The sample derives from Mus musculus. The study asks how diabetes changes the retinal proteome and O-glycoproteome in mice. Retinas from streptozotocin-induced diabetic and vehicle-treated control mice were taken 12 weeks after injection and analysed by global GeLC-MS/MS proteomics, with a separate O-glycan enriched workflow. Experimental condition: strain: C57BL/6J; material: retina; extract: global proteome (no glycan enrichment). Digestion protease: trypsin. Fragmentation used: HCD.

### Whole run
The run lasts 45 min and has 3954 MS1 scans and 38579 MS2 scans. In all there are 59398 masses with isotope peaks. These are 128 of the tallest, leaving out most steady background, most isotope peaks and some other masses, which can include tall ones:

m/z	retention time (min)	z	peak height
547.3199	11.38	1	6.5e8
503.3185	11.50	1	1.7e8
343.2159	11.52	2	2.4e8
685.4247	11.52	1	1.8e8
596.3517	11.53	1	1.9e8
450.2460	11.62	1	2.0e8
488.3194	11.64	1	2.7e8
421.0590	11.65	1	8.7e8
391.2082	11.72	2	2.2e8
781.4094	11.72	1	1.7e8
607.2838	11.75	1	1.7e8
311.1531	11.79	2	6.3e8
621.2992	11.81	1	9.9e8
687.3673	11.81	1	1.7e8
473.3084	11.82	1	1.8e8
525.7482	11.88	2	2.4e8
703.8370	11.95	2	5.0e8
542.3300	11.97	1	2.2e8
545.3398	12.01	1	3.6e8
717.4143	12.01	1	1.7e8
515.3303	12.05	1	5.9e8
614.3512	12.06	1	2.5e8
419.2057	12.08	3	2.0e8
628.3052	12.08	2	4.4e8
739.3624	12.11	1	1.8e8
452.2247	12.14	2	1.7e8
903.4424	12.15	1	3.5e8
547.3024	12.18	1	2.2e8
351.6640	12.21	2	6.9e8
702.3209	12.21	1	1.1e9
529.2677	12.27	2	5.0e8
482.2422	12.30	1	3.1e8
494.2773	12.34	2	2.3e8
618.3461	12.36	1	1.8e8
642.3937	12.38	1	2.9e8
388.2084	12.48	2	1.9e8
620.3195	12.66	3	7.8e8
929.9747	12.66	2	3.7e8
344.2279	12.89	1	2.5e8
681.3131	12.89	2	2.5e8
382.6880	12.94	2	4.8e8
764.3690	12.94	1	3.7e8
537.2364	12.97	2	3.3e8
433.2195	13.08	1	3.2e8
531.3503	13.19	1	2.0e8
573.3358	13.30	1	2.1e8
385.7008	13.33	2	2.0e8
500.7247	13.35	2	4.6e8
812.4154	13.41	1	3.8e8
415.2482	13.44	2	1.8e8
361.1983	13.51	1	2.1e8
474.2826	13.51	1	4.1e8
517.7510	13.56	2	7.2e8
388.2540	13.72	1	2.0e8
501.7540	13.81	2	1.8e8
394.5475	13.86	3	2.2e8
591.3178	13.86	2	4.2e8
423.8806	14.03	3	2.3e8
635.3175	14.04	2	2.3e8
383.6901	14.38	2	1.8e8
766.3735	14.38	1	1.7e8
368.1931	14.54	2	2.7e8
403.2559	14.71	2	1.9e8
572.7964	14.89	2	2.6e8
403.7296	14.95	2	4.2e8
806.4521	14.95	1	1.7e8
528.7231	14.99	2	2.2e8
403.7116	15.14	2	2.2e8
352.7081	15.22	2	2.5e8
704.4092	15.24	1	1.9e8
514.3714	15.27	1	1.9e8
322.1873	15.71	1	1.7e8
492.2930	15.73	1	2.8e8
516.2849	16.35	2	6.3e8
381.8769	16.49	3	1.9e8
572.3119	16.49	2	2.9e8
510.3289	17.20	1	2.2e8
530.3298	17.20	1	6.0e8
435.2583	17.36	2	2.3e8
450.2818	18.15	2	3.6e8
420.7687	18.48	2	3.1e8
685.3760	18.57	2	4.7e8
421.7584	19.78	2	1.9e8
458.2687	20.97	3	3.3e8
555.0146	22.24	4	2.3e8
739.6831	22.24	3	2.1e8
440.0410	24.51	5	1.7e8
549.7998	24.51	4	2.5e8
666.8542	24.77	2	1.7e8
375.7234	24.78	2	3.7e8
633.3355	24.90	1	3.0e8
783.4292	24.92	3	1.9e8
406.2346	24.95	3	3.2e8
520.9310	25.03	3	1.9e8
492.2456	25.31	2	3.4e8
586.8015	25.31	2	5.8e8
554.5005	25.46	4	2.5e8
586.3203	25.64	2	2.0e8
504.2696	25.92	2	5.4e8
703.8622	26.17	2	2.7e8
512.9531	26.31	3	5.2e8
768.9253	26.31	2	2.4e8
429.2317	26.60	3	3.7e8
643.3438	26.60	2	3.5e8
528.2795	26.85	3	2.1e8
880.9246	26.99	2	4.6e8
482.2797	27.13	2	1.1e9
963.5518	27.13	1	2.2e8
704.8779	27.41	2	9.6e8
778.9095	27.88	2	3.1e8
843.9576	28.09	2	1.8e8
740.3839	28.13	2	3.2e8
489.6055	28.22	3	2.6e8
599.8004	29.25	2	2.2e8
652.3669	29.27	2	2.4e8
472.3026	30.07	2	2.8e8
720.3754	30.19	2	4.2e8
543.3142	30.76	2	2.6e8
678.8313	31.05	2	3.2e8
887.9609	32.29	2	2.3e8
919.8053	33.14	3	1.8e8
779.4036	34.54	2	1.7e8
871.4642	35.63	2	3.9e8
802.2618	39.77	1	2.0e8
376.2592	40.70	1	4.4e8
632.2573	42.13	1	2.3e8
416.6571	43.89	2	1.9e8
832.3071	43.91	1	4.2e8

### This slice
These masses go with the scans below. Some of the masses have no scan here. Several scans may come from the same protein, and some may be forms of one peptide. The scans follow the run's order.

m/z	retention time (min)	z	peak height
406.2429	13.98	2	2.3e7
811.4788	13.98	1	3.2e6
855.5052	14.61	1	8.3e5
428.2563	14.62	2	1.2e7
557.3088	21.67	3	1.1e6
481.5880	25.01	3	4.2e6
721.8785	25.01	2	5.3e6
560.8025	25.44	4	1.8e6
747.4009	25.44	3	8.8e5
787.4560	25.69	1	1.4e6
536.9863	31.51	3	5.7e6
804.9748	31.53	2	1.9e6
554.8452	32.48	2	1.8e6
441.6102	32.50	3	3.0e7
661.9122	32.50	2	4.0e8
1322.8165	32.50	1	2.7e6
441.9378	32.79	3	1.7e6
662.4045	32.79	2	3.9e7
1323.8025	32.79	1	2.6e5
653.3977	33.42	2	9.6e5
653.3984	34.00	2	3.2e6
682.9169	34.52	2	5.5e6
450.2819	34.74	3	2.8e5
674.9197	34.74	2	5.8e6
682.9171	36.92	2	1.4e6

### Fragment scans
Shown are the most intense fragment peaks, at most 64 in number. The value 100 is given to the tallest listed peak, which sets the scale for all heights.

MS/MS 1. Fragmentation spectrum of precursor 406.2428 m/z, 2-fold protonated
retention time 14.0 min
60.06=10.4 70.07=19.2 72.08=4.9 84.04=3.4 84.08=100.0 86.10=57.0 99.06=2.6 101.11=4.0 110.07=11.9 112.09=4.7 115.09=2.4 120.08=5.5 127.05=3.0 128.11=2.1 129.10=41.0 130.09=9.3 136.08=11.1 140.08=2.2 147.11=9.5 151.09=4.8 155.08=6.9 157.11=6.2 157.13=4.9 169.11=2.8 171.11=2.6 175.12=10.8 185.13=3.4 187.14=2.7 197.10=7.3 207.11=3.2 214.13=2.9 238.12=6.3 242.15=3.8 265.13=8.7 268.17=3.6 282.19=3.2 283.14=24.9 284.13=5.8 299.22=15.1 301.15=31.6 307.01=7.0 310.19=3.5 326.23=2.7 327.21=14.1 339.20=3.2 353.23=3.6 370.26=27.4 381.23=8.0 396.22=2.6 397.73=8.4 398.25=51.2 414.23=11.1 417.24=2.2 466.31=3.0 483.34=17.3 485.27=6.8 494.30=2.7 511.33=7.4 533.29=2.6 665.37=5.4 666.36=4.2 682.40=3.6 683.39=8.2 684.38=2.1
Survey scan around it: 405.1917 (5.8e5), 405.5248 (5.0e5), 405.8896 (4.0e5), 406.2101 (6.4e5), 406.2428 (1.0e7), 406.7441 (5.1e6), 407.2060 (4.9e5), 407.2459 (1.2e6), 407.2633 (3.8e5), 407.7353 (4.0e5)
Assignments: 147.11 = y1 +K, 301.15 = y3 +D(-18.01)G, 414.23 = y4 +L, 485.27 = y5 +A, 214.13 = b2 +RG, 327.21 = b3 +I, 398.25 = b4 +A, 511.33 = b5 +L, 665.37 = b7 +D(-18.01)G, 129.10 = y1-H2O, 130.09 = y1-NH3, 283.14 = y3-H2O, 284.13 = y3-NH3, 396.22 = y4-H2O, 197.10 = b2-NH3, 310.19 = b3-NH3, 381.23 = b4-NH3, 494.30 = b5-NH3, 299.22 = a3, 370.26 = a4, 483.34 = a5, 397.73 = p-NH3++, 157.13 = internal-IA-CO, 171.11 = internal-GI, 185.13 = internal-IA, 242.15 = internal-GIA, 84.08 = K-NH3 immonium, 86.10 = L/I immonium, 101.11 = K immonium, 112.09 = R-NH3 immonium
What it could be:
1. RGIALD(-18.01)GK | fairly high

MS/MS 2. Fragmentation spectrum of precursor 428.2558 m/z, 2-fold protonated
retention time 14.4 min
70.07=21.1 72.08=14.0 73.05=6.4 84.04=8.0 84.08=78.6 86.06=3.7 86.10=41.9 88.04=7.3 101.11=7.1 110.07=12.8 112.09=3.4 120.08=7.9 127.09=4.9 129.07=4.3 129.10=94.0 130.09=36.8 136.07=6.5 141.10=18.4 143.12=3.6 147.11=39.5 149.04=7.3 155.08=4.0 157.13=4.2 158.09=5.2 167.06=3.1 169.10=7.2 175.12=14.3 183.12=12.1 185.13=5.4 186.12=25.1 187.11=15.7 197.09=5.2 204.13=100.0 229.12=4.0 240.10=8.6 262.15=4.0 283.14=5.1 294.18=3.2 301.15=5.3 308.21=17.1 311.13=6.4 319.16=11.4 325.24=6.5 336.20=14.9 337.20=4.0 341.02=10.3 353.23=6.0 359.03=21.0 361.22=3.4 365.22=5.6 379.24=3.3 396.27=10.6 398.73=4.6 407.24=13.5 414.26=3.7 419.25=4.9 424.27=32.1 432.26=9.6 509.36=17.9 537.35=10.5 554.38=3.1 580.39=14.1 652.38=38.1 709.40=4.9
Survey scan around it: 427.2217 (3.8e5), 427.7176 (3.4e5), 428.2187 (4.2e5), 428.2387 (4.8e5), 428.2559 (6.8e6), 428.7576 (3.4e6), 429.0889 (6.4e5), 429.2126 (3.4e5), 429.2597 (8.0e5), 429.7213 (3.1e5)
Assignments: 147.11 = y1 +K, 204.13 = y2 +G, 319.16 = y3 +D, 337.20 = y7++, 183.12 = b1 +(+26.02)-R, 353.23 = b3 +GI, 424.27 = b4 +A, 537.35 = b5 +L, 652.38 = b6 +D, 709.40 = b7 +G, 129.10 = y1-H2O, 130.09 = y1-NH3, 186.12 = y2-H2O, 187.11 = y2-NH3, 301.15 = y3-H2O, 336.20 = b3-NH3, 407.24 = b4-NH3, 325.24 = a3, 396.27 = a4, 509.36 = a5, 419.25 = p-H2O++, 157.13 = internal-IA-CO, 185.13 = internal-IA, 229.12 = internal-LD, 84.08 = K-NH3 immonium, 86.10 = L/I immonium, 88.04 = D immonium, 101.11 = K immonium, 112.09 = R-NH3 immonium
What it could be:
1. (+26.02)-RGIALDGK | fairly high

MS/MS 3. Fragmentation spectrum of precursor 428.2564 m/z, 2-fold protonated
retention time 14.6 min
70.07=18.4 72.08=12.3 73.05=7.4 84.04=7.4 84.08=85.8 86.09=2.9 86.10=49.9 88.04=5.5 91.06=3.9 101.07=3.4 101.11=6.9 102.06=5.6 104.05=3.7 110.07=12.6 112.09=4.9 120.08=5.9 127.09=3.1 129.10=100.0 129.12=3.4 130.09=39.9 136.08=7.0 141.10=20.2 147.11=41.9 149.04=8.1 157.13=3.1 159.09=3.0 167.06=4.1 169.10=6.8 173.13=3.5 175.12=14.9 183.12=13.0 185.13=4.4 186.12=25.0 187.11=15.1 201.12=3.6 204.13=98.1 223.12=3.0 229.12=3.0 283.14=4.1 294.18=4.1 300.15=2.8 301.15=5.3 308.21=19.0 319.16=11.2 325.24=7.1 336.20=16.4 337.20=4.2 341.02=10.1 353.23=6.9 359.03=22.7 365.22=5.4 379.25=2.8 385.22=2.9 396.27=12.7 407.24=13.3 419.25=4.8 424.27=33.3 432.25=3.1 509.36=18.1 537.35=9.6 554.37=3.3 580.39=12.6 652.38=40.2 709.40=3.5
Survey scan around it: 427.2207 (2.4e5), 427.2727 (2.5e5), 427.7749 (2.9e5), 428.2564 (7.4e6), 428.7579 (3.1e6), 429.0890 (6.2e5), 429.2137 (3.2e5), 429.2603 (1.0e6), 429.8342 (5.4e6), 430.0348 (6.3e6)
The same precursor as scan 2 and at about the same time. Recurring here: that scan's b4, b5, b6, b7, y1, y2, y3 and y7++.
Assignments: 147.11 = y1 +K, 204.13 = y2 +G, 319.16 = y3 +D, 432.25 = y4 +L, 337.20 = y7++ +GIA, 183.12 = b1 +(+26.02)-R, 353.23 = b3 +GI, 424.27 = b4 +A, 537.35 = b5 +L, 652.38 = b6 +D, 709.40 = b7 +G, 129.10 = y1-H2O, 130.09 = y1-NH3, 186.12 = y2-H2O, 187.11 = y2-NH3, 301.15 = y3-H2O, 223.12 = b2-NH3, 336.20 = b3-NH3, 407.24 = b4-NH3, 325.24 = a3, 396.27 = a4, 509.36 = a5, 419.25 = p-H2O++, 157.13 = internal-IA-CO, 185.13 = internal-IA, 201.12 = internal-LD-CO, 229.12 = internal-LD, 84.08 = K-NH3 immonium, 86.10 = L/I immonium, 88.04 = D immonium, 101.11 = K immonium, 112.09 = R-NH3 immonium
What it could be:
1. (+26.02)-RGIALDGK | fairly high

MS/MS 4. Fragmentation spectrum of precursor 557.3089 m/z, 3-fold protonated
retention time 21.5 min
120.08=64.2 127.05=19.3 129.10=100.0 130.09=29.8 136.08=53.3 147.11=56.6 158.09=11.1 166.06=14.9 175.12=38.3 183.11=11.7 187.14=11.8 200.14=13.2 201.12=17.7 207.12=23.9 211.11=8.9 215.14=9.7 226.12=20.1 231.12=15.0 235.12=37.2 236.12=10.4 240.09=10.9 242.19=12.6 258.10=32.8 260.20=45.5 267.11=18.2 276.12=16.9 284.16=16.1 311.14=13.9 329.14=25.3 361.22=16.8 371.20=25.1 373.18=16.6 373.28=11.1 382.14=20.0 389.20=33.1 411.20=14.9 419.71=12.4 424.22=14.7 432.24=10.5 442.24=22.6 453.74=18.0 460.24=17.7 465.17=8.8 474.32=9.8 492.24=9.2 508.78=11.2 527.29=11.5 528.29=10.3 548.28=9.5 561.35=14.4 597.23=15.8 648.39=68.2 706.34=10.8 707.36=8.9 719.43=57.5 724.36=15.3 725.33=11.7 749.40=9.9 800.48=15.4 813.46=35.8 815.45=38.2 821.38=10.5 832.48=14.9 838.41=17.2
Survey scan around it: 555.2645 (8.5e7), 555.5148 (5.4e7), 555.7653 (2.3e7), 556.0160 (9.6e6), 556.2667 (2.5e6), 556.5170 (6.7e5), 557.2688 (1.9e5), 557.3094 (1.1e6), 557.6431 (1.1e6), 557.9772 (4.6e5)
Assignments: 147.11 = y1 +K, 260.20 = y2 +I, 373.28 = y3 +I, 187.14 = y3++, 474.32 = y4 +T, 561.35 = y5 +S, 648.39 = y6 +S, 719.43 = y7 +A, 242.19 = b2 +IK, 724.36 = b6, 838.41 = b7 +N, 419.71 = b7++, 129.10 = y1-H2O, 130.09 = y1-NH3, 706.34 = b6-H2O, 821.38 = b7-NH3, 411.20 = b7-NH3++, 276.12 = internal-SST, 382.14 = internal-HED
What it could be:
1. IKHEDTNLASSTIIK | high

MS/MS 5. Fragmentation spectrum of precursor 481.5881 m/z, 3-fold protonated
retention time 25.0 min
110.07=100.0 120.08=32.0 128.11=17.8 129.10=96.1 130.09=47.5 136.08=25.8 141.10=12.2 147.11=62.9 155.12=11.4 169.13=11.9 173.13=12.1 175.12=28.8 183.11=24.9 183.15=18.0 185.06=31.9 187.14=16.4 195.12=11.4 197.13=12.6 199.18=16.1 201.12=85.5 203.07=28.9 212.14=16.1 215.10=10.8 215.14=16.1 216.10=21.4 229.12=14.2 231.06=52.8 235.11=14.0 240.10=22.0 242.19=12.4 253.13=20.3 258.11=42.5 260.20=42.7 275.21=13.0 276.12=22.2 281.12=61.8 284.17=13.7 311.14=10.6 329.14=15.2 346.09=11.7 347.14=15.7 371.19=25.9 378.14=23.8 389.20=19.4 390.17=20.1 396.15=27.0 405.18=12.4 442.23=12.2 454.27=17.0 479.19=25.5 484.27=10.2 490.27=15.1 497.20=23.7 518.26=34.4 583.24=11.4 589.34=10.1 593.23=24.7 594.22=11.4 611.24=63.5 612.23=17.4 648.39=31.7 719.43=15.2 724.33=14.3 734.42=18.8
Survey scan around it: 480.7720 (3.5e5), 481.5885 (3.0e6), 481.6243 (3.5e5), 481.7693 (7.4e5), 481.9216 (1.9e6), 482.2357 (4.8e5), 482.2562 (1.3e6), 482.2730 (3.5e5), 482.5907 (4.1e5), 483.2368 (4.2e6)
Against scan 4, the neutral mass is about 227.16 Da lighter. Shared peaks include that scan's y1, y2, y3++, y6 and y7. Shifted by that mass: scan 4's b6 to 497.20 (b4 here), b7 to 611.24 (b5 here).
Assignments: 147.11 = y1 +K, 260.20 = y2 +I, 187.14 = y3++ +I, 648.39 = y6 +SST, 719.43 = y7 +A, 281.12 = b2 +HE(+14.02), 497.20 = b4 +DT, 611.24 = b5 +N, 724.33 = b6 +L, 129.10 = y1-H2O, 130.09 = y1-NH3, 378.14 = b3-H2O, 479.19 = b4-H2O, 240.10 = b4-H2O++, 593.23 = b5-H2O, 253.13 = a2, 583.24 = a5, 389.20 = internal-SSTI, 110.07 = H immonium
What it could be:
1. HE(+14.02)DTNLASSTIIK | fairly high

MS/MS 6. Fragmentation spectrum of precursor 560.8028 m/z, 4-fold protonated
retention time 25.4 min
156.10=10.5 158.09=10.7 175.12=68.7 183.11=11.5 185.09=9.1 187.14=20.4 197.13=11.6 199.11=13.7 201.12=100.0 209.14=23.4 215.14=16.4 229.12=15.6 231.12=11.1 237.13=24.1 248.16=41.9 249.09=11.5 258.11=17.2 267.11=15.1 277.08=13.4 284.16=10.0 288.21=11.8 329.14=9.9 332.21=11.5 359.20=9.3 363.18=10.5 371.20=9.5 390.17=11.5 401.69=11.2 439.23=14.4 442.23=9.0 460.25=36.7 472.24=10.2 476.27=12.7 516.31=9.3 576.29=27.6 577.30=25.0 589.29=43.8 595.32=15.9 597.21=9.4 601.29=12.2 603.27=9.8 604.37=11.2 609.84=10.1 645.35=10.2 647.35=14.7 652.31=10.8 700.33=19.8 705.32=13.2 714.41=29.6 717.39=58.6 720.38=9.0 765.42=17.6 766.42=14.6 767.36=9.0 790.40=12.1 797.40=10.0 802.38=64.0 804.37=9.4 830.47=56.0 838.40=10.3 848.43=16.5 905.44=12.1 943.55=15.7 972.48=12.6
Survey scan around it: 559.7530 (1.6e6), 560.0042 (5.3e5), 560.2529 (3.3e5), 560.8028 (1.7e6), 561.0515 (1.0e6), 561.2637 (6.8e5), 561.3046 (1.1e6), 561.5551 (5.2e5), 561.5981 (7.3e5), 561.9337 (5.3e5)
Against scan 4, the neutral mass is about 570.28 Da heavier. The peaks in common include that scan's b7. Moved by the same mass: that scan's y1 to 717.39 (y6 here), y2 to 830.47 (y7 here), y3 to 943.55 (y8 here).
Assignments: 175.12 = y1 +R, 460.25 = y4 +GID, 589.29 = y5 +E, 717.39 = y6 +K, 359.20 = y6++, 830.47 = y7 +I, 943.55 = y8 +I, 609.84 = y11++ +SST, 645.35 = y12++ +A, 838.40 = b7, 158.09 = y1-NH3
What it could be:
1. IKHEDTNLASSTIIKEGIDR | fairly high

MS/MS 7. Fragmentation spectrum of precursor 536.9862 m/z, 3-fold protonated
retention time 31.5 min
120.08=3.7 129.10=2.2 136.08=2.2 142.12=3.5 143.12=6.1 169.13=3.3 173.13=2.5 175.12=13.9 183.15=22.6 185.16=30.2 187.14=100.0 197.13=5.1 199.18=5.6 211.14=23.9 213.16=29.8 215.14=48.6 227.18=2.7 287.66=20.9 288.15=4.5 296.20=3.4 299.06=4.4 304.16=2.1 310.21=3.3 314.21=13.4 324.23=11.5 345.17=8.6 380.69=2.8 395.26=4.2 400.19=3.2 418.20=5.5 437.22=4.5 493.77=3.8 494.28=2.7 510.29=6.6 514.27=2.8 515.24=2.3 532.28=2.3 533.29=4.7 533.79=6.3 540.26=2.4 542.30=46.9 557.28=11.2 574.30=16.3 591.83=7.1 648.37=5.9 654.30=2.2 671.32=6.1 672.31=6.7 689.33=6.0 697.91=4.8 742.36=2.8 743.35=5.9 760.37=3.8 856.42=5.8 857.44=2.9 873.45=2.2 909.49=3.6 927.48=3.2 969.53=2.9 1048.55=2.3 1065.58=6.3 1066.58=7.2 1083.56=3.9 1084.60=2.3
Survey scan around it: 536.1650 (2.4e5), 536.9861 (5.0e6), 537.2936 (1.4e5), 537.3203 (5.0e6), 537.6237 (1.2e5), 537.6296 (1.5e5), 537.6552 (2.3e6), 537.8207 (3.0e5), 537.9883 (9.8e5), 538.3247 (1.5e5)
Assignments: 175.12 = y1 +R, 304.16 = y2 +E, 574.30 = y4 +NR, 287.66 = y4++, 689.33 = y5 +N(+0.98), 345.17 = y5++, 760.37 = y6 +A, 380.69 = y6++, 873.45 = y7 +L, 493.77 = y8++ +L, 542.30 = y9++ +P, 591.83 = y10++ +V, 648.37 = y11++ +L, 697.91 = y12++ +V, 215.14 = b2 +TL, 314.21 = b3 +V, 557.28 = y4-NH3, 671.32 = y5-H2O, 672.31 = y5-NH3, 742.36 = y6-H2O, 743.35 = y6-NH3, 856.42 = y7-NH3, 1065.58 = y9-H2O, 533.29 = y9-H2O++, 197.13 = b2-H2O, 296.20 = b3-H2O, 187.14 = a2, 183.15 = internal-PL-CO, 185.16 = internal-LV-CO, 199.18 = internal-LL-CO, 211.14 = internal-PL, 213.16 = internal-LV, 227.18 = internal-LL, 310.21 = internal-LVP, 324.23 = internal-PLL, 395.26 = internal-PLLA, 400.19 = internal-NRE, 510.29 = internal-PLLAN(+0.98), 1066.58 = y9-H2O isotope
What it could be:
1. TLVLVPLLAN(+0.98)NRER | high

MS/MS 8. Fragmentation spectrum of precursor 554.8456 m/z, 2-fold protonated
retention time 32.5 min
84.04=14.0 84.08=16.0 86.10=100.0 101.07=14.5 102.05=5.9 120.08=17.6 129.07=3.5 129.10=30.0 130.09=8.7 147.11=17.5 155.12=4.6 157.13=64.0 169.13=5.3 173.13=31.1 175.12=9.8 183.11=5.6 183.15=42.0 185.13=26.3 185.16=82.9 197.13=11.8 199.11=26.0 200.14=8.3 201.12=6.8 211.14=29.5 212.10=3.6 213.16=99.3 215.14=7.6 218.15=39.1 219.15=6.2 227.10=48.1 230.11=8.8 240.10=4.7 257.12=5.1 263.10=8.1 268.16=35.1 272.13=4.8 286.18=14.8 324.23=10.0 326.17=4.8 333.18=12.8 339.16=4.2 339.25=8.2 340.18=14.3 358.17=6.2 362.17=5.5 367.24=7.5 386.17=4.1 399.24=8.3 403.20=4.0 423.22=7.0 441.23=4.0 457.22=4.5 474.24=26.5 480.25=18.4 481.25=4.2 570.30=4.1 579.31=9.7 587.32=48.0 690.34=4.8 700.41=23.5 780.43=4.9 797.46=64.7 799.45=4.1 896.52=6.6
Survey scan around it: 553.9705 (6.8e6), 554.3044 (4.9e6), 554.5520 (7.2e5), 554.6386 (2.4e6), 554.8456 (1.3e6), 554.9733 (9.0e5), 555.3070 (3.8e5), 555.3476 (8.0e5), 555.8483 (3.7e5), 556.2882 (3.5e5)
Assignments: 175.12 = y1 +R, 403.20 = y3 +NN, 474.24 = y4 +A, 587.32 = y5 +L, 700.41 = y6 +L, 797.46 = y7 +P, 399.24 = y7++, 896.52 = y8 +V, 213.16 = b2 +VL, 272.13 = y2-NH3, 386.17 = y3-NH3, 457.22 = y4-NH3, 570.30 = y5-NH3, 780.43 = y7-NH3, 185.16 = a2, 157.13 = internal-LA-CO, 169.13 = internal-VP-CO, 183.15 = internal-PL-CO, 185.13 = internal-LA, 197.13 = internal-VP, 211.14 = internal-PL, 86.10 = L/I immonium
What it could be:
1. VLVPLLANNR | high

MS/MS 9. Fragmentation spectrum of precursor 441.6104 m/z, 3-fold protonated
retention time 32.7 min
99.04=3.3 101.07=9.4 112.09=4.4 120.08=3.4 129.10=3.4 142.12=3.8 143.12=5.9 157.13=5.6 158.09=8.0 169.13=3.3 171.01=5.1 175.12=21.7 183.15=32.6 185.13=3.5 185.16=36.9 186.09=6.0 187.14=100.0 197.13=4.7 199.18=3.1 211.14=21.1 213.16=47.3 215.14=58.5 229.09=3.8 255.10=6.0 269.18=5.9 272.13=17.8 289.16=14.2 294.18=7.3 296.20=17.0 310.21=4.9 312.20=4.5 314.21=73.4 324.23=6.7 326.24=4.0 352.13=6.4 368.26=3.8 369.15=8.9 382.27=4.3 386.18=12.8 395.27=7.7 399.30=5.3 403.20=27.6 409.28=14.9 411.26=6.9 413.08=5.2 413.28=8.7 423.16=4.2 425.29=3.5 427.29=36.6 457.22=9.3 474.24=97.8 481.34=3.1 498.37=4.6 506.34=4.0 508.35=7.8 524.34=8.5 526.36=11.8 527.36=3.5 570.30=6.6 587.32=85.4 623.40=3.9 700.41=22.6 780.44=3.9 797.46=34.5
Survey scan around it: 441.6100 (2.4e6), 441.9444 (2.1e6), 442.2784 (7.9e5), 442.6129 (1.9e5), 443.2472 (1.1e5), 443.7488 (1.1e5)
Against scan 8, this peptide measures about 214.13 Da heavier. The two peak together, so the shorter may have broken off the longer in the ion source. The peaks in common include that scan's y1, y3, y4, y5, y6 and y7. Shifted by that mass: that scan's b2 to 427.29 (b4 here).
Assignments: 175.12 = y1 +R, 289.16 = y2 +N, 403.20 = y3 +N, 474.24 = y4 +A, 587.32 = y5 +L, 700.41 = y6 +L, 797.46 = y7 +P, 215.14 = b2 +TL, 314.21 = b3 +V, 427.29 = b4 +L, 526.36 = b5 +V, 158.09 = y1-NH3, 272.13 = y2-NH3, 386.18 = y3-NH3, 457.22 = y4-NH3, 570.30 = y5-NH3, 780.44 = y7-NH3, 197.13 = b2-H2O, 296.20 = b3-H2O, 409.28 = b4-H2O, 508.35 = b5-H2O, 187.14 = a2, 399.30 = a4, 498.37 = a5, 157.13 = internal-LA-CO, 183.15 = internal-PL-CO, 185.13 = internal-LA, 185.16 = internal-LV-CO, 186.09 = internal-AN, 211.14 = internal-PL, 213.16 = internal-LV, 229.09 = internal-NN, 310.21 = internal-LVP, 324.23 = internal-PLL, 326.24 = internal-LVL, 112.09 = R-NH3 immonium
What it could be:
1. TLVLVPLLANNR | high

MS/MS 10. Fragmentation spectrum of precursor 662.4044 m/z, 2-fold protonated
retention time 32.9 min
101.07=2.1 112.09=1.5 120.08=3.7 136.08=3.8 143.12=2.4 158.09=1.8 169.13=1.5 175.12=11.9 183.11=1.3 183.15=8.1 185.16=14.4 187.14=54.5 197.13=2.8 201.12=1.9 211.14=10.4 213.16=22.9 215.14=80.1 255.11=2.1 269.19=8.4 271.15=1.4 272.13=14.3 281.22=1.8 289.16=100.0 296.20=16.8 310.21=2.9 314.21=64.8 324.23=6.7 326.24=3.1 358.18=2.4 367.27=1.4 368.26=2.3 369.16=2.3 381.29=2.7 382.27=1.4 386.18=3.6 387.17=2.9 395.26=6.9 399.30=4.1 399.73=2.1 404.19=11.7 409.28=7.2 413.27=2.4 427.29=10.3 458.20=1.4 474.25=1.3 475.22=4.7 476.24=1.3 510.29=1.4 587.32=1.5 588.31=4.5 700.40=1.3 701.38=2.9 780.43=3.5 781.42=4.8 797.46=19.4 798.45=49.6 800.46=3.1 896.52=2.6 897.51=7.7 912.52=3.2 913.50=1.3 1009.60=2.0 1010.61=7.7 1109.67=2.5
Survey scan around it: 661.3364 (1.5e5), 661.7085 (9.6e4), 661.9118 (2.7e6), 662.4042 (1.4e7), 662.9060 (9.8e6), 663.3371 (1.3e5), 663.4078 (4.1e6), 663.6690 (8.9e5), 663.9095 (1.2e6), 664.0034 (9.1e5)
Against scan 9, the neutral mass is about 0.98 Da heavier. Shared peaks include that scan's b2, b3, b4, y1 and y2. Shifted by that mass: scan 9's y3 to 404.19, y4 to 475.22, y5 to 588.31, y6 to 701.38, y7 to 798.45.
Assignments: 175.12 = y1 +R, 289.16 = y2 +N, 404.19 = y3 +N(+0.98), 475.22 = y4 +A, 588.31 = y5 +L, 701.38 = y6 +L, 798.45 = y7 +P, 399.73 = y7++, 897.51 = y8 +V, 1010.61 = y9 +L, 1109.67 = y10 +V, 215.14 = b2 +TL, 314.21 = b3 +V, 427.29 = b4 +L, 158.09 = y1-NH3, 271.15 = y2-H2O, 272.13 = y2-NH3, 386.18 = y3-H2O, 458.20 = y4-NH3, 781.42 = y7-NH3, 197.13 = b2-H2O, 296.20 = b3-H2O, 409.28 = b4-H2O, 187.14 = a2, 399.30 = a4, 183.15 = internal-PL-CO, 185.16 = internal-LV-CO, 211.14 = internal-PL, 213.16 = internal-LV, 310.21 = internal-LVP, 324.23 = internal-PLL, 326.24 = internal-LVL, 395.26 = internal-PLLA, 112.09 = R-NH3 immonium
What it could be:
1. TLVLVPLLAN(+0.98)NR | high

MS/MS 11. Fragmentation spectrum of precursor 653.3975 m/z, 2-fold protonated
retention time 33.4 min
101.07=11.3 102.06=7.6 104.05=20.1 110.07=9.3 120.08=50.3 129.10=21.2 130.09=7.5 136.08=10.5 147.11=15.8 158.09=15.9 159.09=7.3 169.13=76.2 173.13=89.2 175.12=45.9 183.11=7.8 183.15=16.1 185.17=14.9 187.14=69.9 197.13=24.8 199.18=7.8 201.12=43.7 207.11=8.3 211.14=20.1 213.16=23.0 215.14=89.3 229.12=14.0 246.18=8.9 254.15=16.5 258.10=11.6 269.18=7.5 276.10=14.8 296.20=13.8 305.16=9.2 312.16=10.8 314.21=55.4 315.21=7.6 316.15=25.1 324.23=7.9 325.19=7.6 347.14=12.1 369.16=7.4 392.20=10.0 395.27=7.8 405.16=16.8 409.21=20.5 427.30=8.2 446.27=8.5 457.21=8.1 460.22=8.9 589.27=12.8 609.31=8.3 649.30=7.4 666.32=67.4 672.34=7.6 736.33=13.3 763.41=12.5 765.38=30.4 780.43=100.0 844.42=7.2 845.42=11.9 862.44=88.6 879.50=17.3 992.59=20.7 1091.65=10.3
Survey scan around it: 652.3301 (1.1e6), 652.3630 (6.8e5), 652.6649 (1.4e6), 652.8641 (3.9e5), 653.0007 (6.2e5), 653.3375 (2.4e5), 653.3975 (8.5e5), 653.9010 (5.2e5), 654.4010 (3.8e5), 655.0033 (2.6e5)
Assignments: 175.12 = y1 +R, 457.21 = y4 +AN(-17.03)N, 780.43 = y7 +PLL, 879.50 = y8 +V, 992.59 = y9 +L, 1091.65 = y10 +V, 215.14 = b2 +TL, 314.21 = b3 +V, 427.30 = b4 +L, 158.09 = y1-NH3, 369.16 = y3-NH3, 763.41 = y7-NH3, 197.13 = b2-H2O, 296.20 = b3-H2O, 187.14 = a2, 324.23 = internal-PLL, 395.27 = internal-PLLA
What it could be:
1. TLVLVPLLAN(-17.03)NR | very low
2. TLVLVPLLANN(-17.03)R | very low
Positional isomers that this scan does not fully resolve.

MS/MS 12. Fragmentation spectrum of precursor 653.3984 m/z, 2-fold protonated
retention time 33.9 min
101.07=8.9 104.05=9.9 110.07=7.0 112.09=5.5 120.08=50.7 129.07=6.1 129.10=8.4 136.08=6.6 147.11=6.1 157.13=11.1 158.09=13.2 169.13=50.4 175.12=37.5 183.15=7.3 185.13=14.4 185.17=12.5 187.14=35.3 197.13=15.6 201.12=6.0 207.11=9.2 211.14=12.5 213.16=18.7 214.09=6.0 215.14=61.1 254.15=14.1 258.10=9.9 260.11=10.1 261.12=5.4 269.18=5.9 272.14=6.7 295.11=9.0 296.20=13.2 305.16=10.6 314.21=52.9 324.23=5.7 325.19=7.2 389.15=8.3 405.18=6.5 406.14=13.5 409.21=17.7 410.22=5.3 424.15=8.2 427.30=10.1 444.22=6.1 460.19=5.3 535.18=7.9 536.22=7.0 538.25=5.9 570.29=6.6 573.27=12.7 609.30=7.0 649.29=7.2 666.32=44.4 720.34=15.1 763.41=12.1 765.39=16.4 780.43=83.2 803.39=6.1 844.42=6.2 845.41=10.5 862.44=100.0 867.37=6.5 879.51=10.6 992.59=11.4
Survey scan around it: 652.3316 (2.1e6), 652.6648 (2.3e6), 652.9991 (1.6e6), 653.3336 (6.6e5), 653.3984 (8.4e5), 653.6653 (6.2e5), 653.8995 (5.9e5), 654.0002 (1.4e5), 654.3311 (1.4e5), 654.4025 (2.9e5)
Assignments: 175.12 = y1 +R, 272.14 = y2 +N(-17.03), 570.29 = y5 +LAN, 780.43 = y7 +PL, 879.51 = y8 +V, 992.59 = y9 +L, 215.14 = b2 +TL, 314.21 = b3 +V, 427.30 = b4 +L, 158.09 = y1-NH3, 763.41 = y7-NH3, 197.13 = b2-H2O, 296.20 = b3-H2O, 187.14 = a2, 324.23 = internal-PLL, 112.09 = R-NH3 immonium
What it could be:
1. TLVLVPLLANN(-17.03)R | low
2. TLVLVPLLAN(-17.03)NR | very low
Positional isomers that this scan does not fully resolve.

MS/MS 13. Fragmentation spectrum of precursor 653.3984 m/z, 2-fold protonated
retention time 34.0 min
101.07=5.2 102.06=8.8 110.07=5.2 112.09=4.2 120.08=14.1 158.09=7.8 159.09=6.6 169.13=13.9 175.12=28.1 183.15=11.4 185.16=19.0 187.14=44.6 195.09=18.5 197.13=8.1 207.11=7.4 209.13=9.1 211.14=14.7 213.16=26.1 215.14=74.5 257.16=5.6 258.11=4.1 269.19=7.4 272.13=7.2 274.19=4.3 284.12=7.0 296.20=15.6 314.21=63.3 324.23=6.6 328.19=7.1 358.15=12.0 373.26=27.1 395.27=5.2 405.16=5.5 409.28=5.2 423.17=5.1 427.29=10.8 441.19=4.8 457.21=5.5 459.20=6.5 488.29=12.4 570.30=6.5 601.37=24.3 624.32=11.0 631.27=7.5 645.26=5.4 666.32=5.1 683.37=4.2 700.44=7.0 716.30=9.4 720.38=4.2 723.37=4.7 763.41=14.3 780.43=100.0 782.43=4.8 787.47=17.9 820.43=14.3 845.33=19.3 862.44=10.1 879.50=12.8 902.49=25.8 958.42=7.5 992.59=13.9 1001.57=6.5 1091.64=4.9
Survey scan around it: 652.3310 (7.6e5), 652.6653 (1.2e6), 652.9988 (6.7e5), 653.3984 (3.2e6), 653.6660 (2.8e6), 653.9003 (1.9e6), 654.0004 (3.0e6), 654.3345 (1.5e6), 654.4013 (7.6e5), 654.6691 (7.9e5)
Assignments: 175.12 = y1 +R, 272.13 = y2 +N(-17.03), 457.21 = y4 +AN, 570.30 = y5 +L, 683.37 = y6 +L, 780.43 = y7 +P, 879.50 = y8 +V, 992.59 = y9 +L, 1091.64 = y10 +V, 215.14 = b2 +TL, 314.21 = b3 +V, 427.29 = b4 +L, 158.09 = y1-NH3, 763.41 = y7-NH3, 488.29 = y9-NH3++, 197.13 = b2-H2O, 296.20 = b3-H2O, 409.28 = b4-H2O, 187.14 = a2, 183.15 = internal-PL-CO, 185.16 = internal-LV-CO, 211.14 = internal-PL, 213.16 = internal-LV, 112.09 = R-NH3 immonium
What it could be:
1. TLVLVPLLANN(-17.03)R | low
2. TLVLVPLLAN(-17.03)NR | very low
Positional isomers that this scan does not fully resolve.

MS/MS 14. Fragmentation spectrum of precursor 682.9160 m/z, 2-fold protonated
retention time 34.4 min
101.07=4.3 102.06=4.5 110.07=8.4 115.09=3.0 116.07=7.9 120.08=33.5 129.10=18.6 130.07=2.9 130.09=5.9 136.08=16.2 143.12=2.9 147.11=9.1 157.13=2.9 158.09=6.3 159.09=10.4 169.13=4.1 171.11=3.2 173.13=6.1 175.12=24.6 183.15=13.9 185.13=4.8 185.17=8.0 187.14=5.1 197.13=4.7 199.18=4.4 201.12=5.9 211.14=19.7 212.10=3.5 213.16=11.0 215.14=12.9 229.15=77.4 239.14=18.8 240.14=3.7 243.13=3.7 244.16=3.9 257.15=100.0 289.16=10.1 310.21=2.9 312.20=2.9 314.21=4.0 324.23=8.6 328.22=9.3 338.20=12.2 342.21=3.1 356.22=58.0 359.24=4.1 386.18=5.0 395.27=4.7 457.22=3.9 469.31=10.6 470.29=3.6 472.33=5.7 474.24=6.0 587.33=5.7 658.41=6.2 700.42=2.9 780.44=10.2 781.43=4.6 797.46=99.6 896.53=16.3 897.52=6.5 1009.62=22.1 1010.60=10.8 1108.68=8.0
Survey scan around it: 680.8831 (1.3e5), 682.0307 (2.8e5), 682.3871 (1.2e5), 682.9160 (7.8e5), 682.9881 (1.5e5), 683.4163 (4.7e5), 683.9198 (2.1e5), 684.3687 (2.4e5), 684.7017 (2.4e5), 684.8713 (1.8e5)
Relative to scan 9, the neutral mass is about 42.01 Da heavier. Shared peaks include that scan's y1, y2, y4, y5, y6 and y7. Shifted by that mass: that scan's b2 to 257.15, b3 to 356.22, b4 to 469.31.
Assignments: 175.12 = y1 +R, 289.16 = y2 +N, 474.24 = y4 +AN, 587.33 = y5 +L, 700.42 = y6 +L, 797.46 = y7 +P, 896.53 = y8 +V, 1009.62 = y9 +L, 1108.68 = y10 +V, 257.15 = b2 +(+42.01)-TL, 356.22 = b3 +V, 469.31 = b4 +L, 158.09 = y1-NH3, 386.18 = y3-NH3, 457.22 = y4-NH3, 780.44 = y7-NH3, 239.14 = b2-H2O, 338.20 = b3-H2O, 116.07 = a1, 229.15 = a2, 328.22 = a3, 157.13 = internal-LA-CO, 169.13 = internal-VP-CO, 183.15 = internal-PL-CO, 185.13 = internal-LA, 185.17 = internal-LV-CO, 197.13 = internal-VP, 211.14 = internal-PL, 213.16 = internal-LV, 310.21 = internal-LVP, 324.23 = internal-PLL
What it could be:
1. (+42.01)-TLVLVPLLANNR | medium

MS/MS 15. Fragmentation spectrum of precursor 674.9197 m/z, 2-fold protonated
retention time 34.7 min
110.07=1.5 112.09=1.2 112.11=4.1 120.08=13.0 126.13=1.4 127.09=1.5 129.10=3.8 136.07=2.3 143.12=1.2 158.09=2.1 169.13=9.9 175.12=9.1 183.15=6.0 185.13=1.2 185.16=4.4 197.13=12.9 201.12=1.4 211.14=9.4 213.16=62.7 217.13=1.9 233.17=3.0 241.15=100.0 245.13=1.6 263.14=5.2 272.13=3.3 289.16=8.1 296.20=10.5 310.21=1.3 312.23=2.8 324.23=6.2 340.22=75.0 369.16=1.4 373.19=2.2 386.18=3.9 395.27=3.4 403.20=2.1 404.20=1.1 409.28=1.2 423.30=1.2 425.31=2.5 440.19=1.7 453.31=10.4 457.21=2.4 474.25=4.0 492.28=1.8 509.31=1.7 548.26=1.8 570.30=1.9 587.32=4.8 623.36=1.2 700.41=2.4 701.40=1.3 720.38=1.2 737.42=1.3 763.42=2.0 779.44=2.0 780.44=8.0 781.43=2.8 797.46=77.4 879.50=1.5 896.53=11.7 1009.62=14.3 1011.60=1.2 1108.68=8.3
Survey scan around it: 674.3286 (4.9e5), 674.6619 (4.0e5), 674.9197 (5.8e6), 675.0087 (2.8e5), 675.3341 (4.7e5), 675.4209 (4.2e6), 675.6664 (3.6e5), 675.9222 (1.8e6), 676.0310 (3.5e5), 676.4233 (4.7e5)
Compared with scan 9, the neutral mass is about 26.02 Da heavier. Recurring here: scan 9's y1, y2, y3, y4, y5, y6 and y7. Moved by the same mass: scan 9's b2 to 241.15, b3 to 340.22, b4 to 453.31.
Assignments: 175.12 = y1 +R, 289.16 = y2 +N, 403.20 = y3 +N, 474.25 = y4 +A, 587.32 = y5 +L, 700.41 = y6 +L, 797.46 = y7 +P, 896.53 = y8 +V, 1009.62 = y9 +L, 1108.68 = y10 +V, 241.15 = b2 +(+26.02)-TL, 340.22 = b3 +V, 453.31 = b4 +L, 158.09 = y1-NH3, 272.13 = y2-NH3, 386.18 = y3-NH3, 457.21 = y4-NH3, 570.30 = y5-NH3, 780.44 = y7-NH3, 879.50 = y8-NH3, 213.16 = a2, 312.23 = a3, 425.31 = a4, 169.13 = internal-VP-CO, 183.15 = internal-PL-CO, 185.13 = internal-LA, 197.13 = internal-VP, 211.14 = internal-PL, 310.21 = internal-LVP, 324.23 = internal-PLL, 395.27 = internal-PLLA, 509.31 = internal-PLLAN, 112.09 = R-NH3 immonium
What it could be:
1. (+26.02)-TLVLVPLLANNR | fairly high

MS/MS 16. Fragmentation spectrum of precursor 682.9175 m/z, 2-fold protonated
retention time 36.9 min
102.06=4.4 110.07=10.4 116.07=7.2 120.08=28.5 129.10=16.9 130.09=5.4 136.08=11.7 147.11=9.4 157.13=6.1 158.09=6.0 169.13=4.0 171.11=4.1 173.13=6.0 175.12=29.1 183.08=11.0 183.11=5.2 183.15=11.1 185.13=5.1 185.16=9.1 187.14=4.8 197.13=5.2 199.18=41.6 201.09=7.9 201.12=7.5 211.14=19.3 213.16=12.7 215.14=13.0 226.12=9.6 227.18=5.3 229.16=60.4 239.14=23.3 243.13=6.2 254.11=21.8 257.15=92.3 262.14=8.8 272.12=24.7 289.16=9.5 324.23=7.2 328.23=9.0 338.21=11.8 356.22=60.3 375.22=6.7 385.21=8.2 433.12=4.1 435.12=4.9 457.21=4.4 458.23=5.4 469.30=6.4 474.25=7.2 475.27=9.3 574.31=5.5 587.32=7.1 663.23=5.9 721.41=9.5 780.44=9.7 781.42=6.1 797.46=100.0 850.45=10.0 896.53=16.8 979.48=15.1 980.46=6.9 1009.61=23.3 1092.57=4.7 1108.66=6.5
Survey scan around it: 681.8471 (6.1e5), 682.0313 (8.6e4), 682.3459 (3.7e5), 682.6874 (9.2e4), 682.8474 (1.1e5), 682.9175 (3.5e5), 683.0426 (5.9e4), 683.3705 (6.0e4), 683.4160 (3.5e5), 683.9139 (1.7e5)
Against scan 9, this peptide measures about 42.01 Da heavier. Shared peaks include that scan's y1, y2, y4, y5 and y7. Shifted by that mass: scan 9's b2 to 257.15, b3 to 356.22, b4 to 469.30.
Assignments: 175.12 = y1 +R, 289.16 = y2 +N, 474.25 = y4 +AN, 587.32 = y5 +L, 797.46 = y7 +PL, 896.53 = y8 +V, 1009.61 = y9 +L, 1108.66 = y10 +V, 257.15 = b2 +(+42.01)-TL, 356.22 = b3 +V, 469.30 = b4 +L, 158.09 = y1-NH3, 457.21 = y4-NH3, 780.44 = y7-NH3, 239.14 = b2-H2O, 338.21 = b3-H2O, 116.07 = a1, 229.16 = a2, 157.13 = internal-LA-CO, 169.13 = internal-VP-CO, 185.13 = internal-LA, 185.16 = internal-LV-CO, 197.13 = internal-VP, 199.18 = internal-LL-CO, 211.14 = internal-PL, 213.16 = internal-LV, 227.18 = internal-LL, 324.23 = internal-PLL
What it could be:
1. (+42.01)-TLVLVPLLANNR | medium

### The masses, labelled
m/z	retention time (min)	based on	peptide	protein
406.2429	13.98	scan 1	RGIALD(-18.01)GK	Sag (or a close relative)
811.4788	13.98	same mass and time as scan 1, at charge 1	RGIALD(-18.01)GK	Sag (or a close relative)
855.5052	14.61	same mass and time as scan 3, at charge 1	(+26.02)-RGIALDGK	Sag (or a close relative)
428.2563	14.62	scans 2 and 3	(+26.02)-RGIALDGK	Sag (or a close relative)
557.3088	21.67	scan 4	IKHEDTNLASSTIIK	Sag
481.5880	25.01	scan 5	HE(+14.02)DTNLASSTIIK	Sag
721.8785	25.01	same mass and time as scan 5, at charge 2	HE(+14.02)DTNLASSTIIK	Sag
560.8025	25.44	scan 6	IKHEDTNLASSTIIKEGIDR	Sag
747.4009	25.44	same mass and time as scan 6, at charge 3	IKHEDTNLASSTIIKEGIDR	Sag
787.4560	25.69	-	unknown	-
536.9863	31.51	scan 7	TLVLVPLLAN(+0.98)NRER	Sag
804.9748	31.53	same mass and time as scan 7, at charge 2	TLVLVPLLAN(+0.98)NRER	Sag
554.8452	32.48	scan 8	VLVPLLANNR	Sag
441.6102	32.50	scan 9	TLVLVPLLANNR	Sag
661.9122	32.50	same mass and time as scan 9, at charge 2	TLVLVPLLANNR	Sag
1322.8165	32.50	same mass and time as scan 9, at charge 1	TLVLVPLLANNR	Sag
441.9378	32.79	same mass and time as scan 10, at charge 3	TLVLVPLLAN(+0.98)NR	Sag
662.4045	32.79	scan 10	TLVLVPLLAN(+0.98)NR	Sag
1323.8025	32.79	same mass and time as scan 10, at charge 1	TLVLVPLLAN(+0.98)NR	Sag
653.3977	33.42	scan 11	TLVLVPLLAN(-17.03)NR (only a guess)	Sag, if the peptide is right
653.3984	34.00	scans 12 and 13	TLVLVPLLANN(-17.03)R (only a guess)	Sag, if the peptide is right
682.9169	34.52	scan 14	(+42.01)-TLVLVPLLANNR (uncertain)	Sag, if the peptide is right
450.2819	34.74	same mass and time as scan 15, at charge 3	(+26.02)-TLVLVPLLANNR	Sag
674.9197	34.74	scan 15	(+26.02)-TLVLVPLLANNR	Sag
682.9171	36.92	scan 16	(+42.01)-TLVLVPLLANNR (uncertain)	Sag, if the peptide is right

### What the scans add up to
- Scans 1, 2, 3, 4, 5, 6, 7, 8, 9, 10 and 15: 7 peptides of S-arrestin (Sag, P20443). These scans cover residues 278-319 of its 403 residues. 1 of the peptides could also come from a close relative. Scans 11, 12, 13, 14 and 16 may belong here too.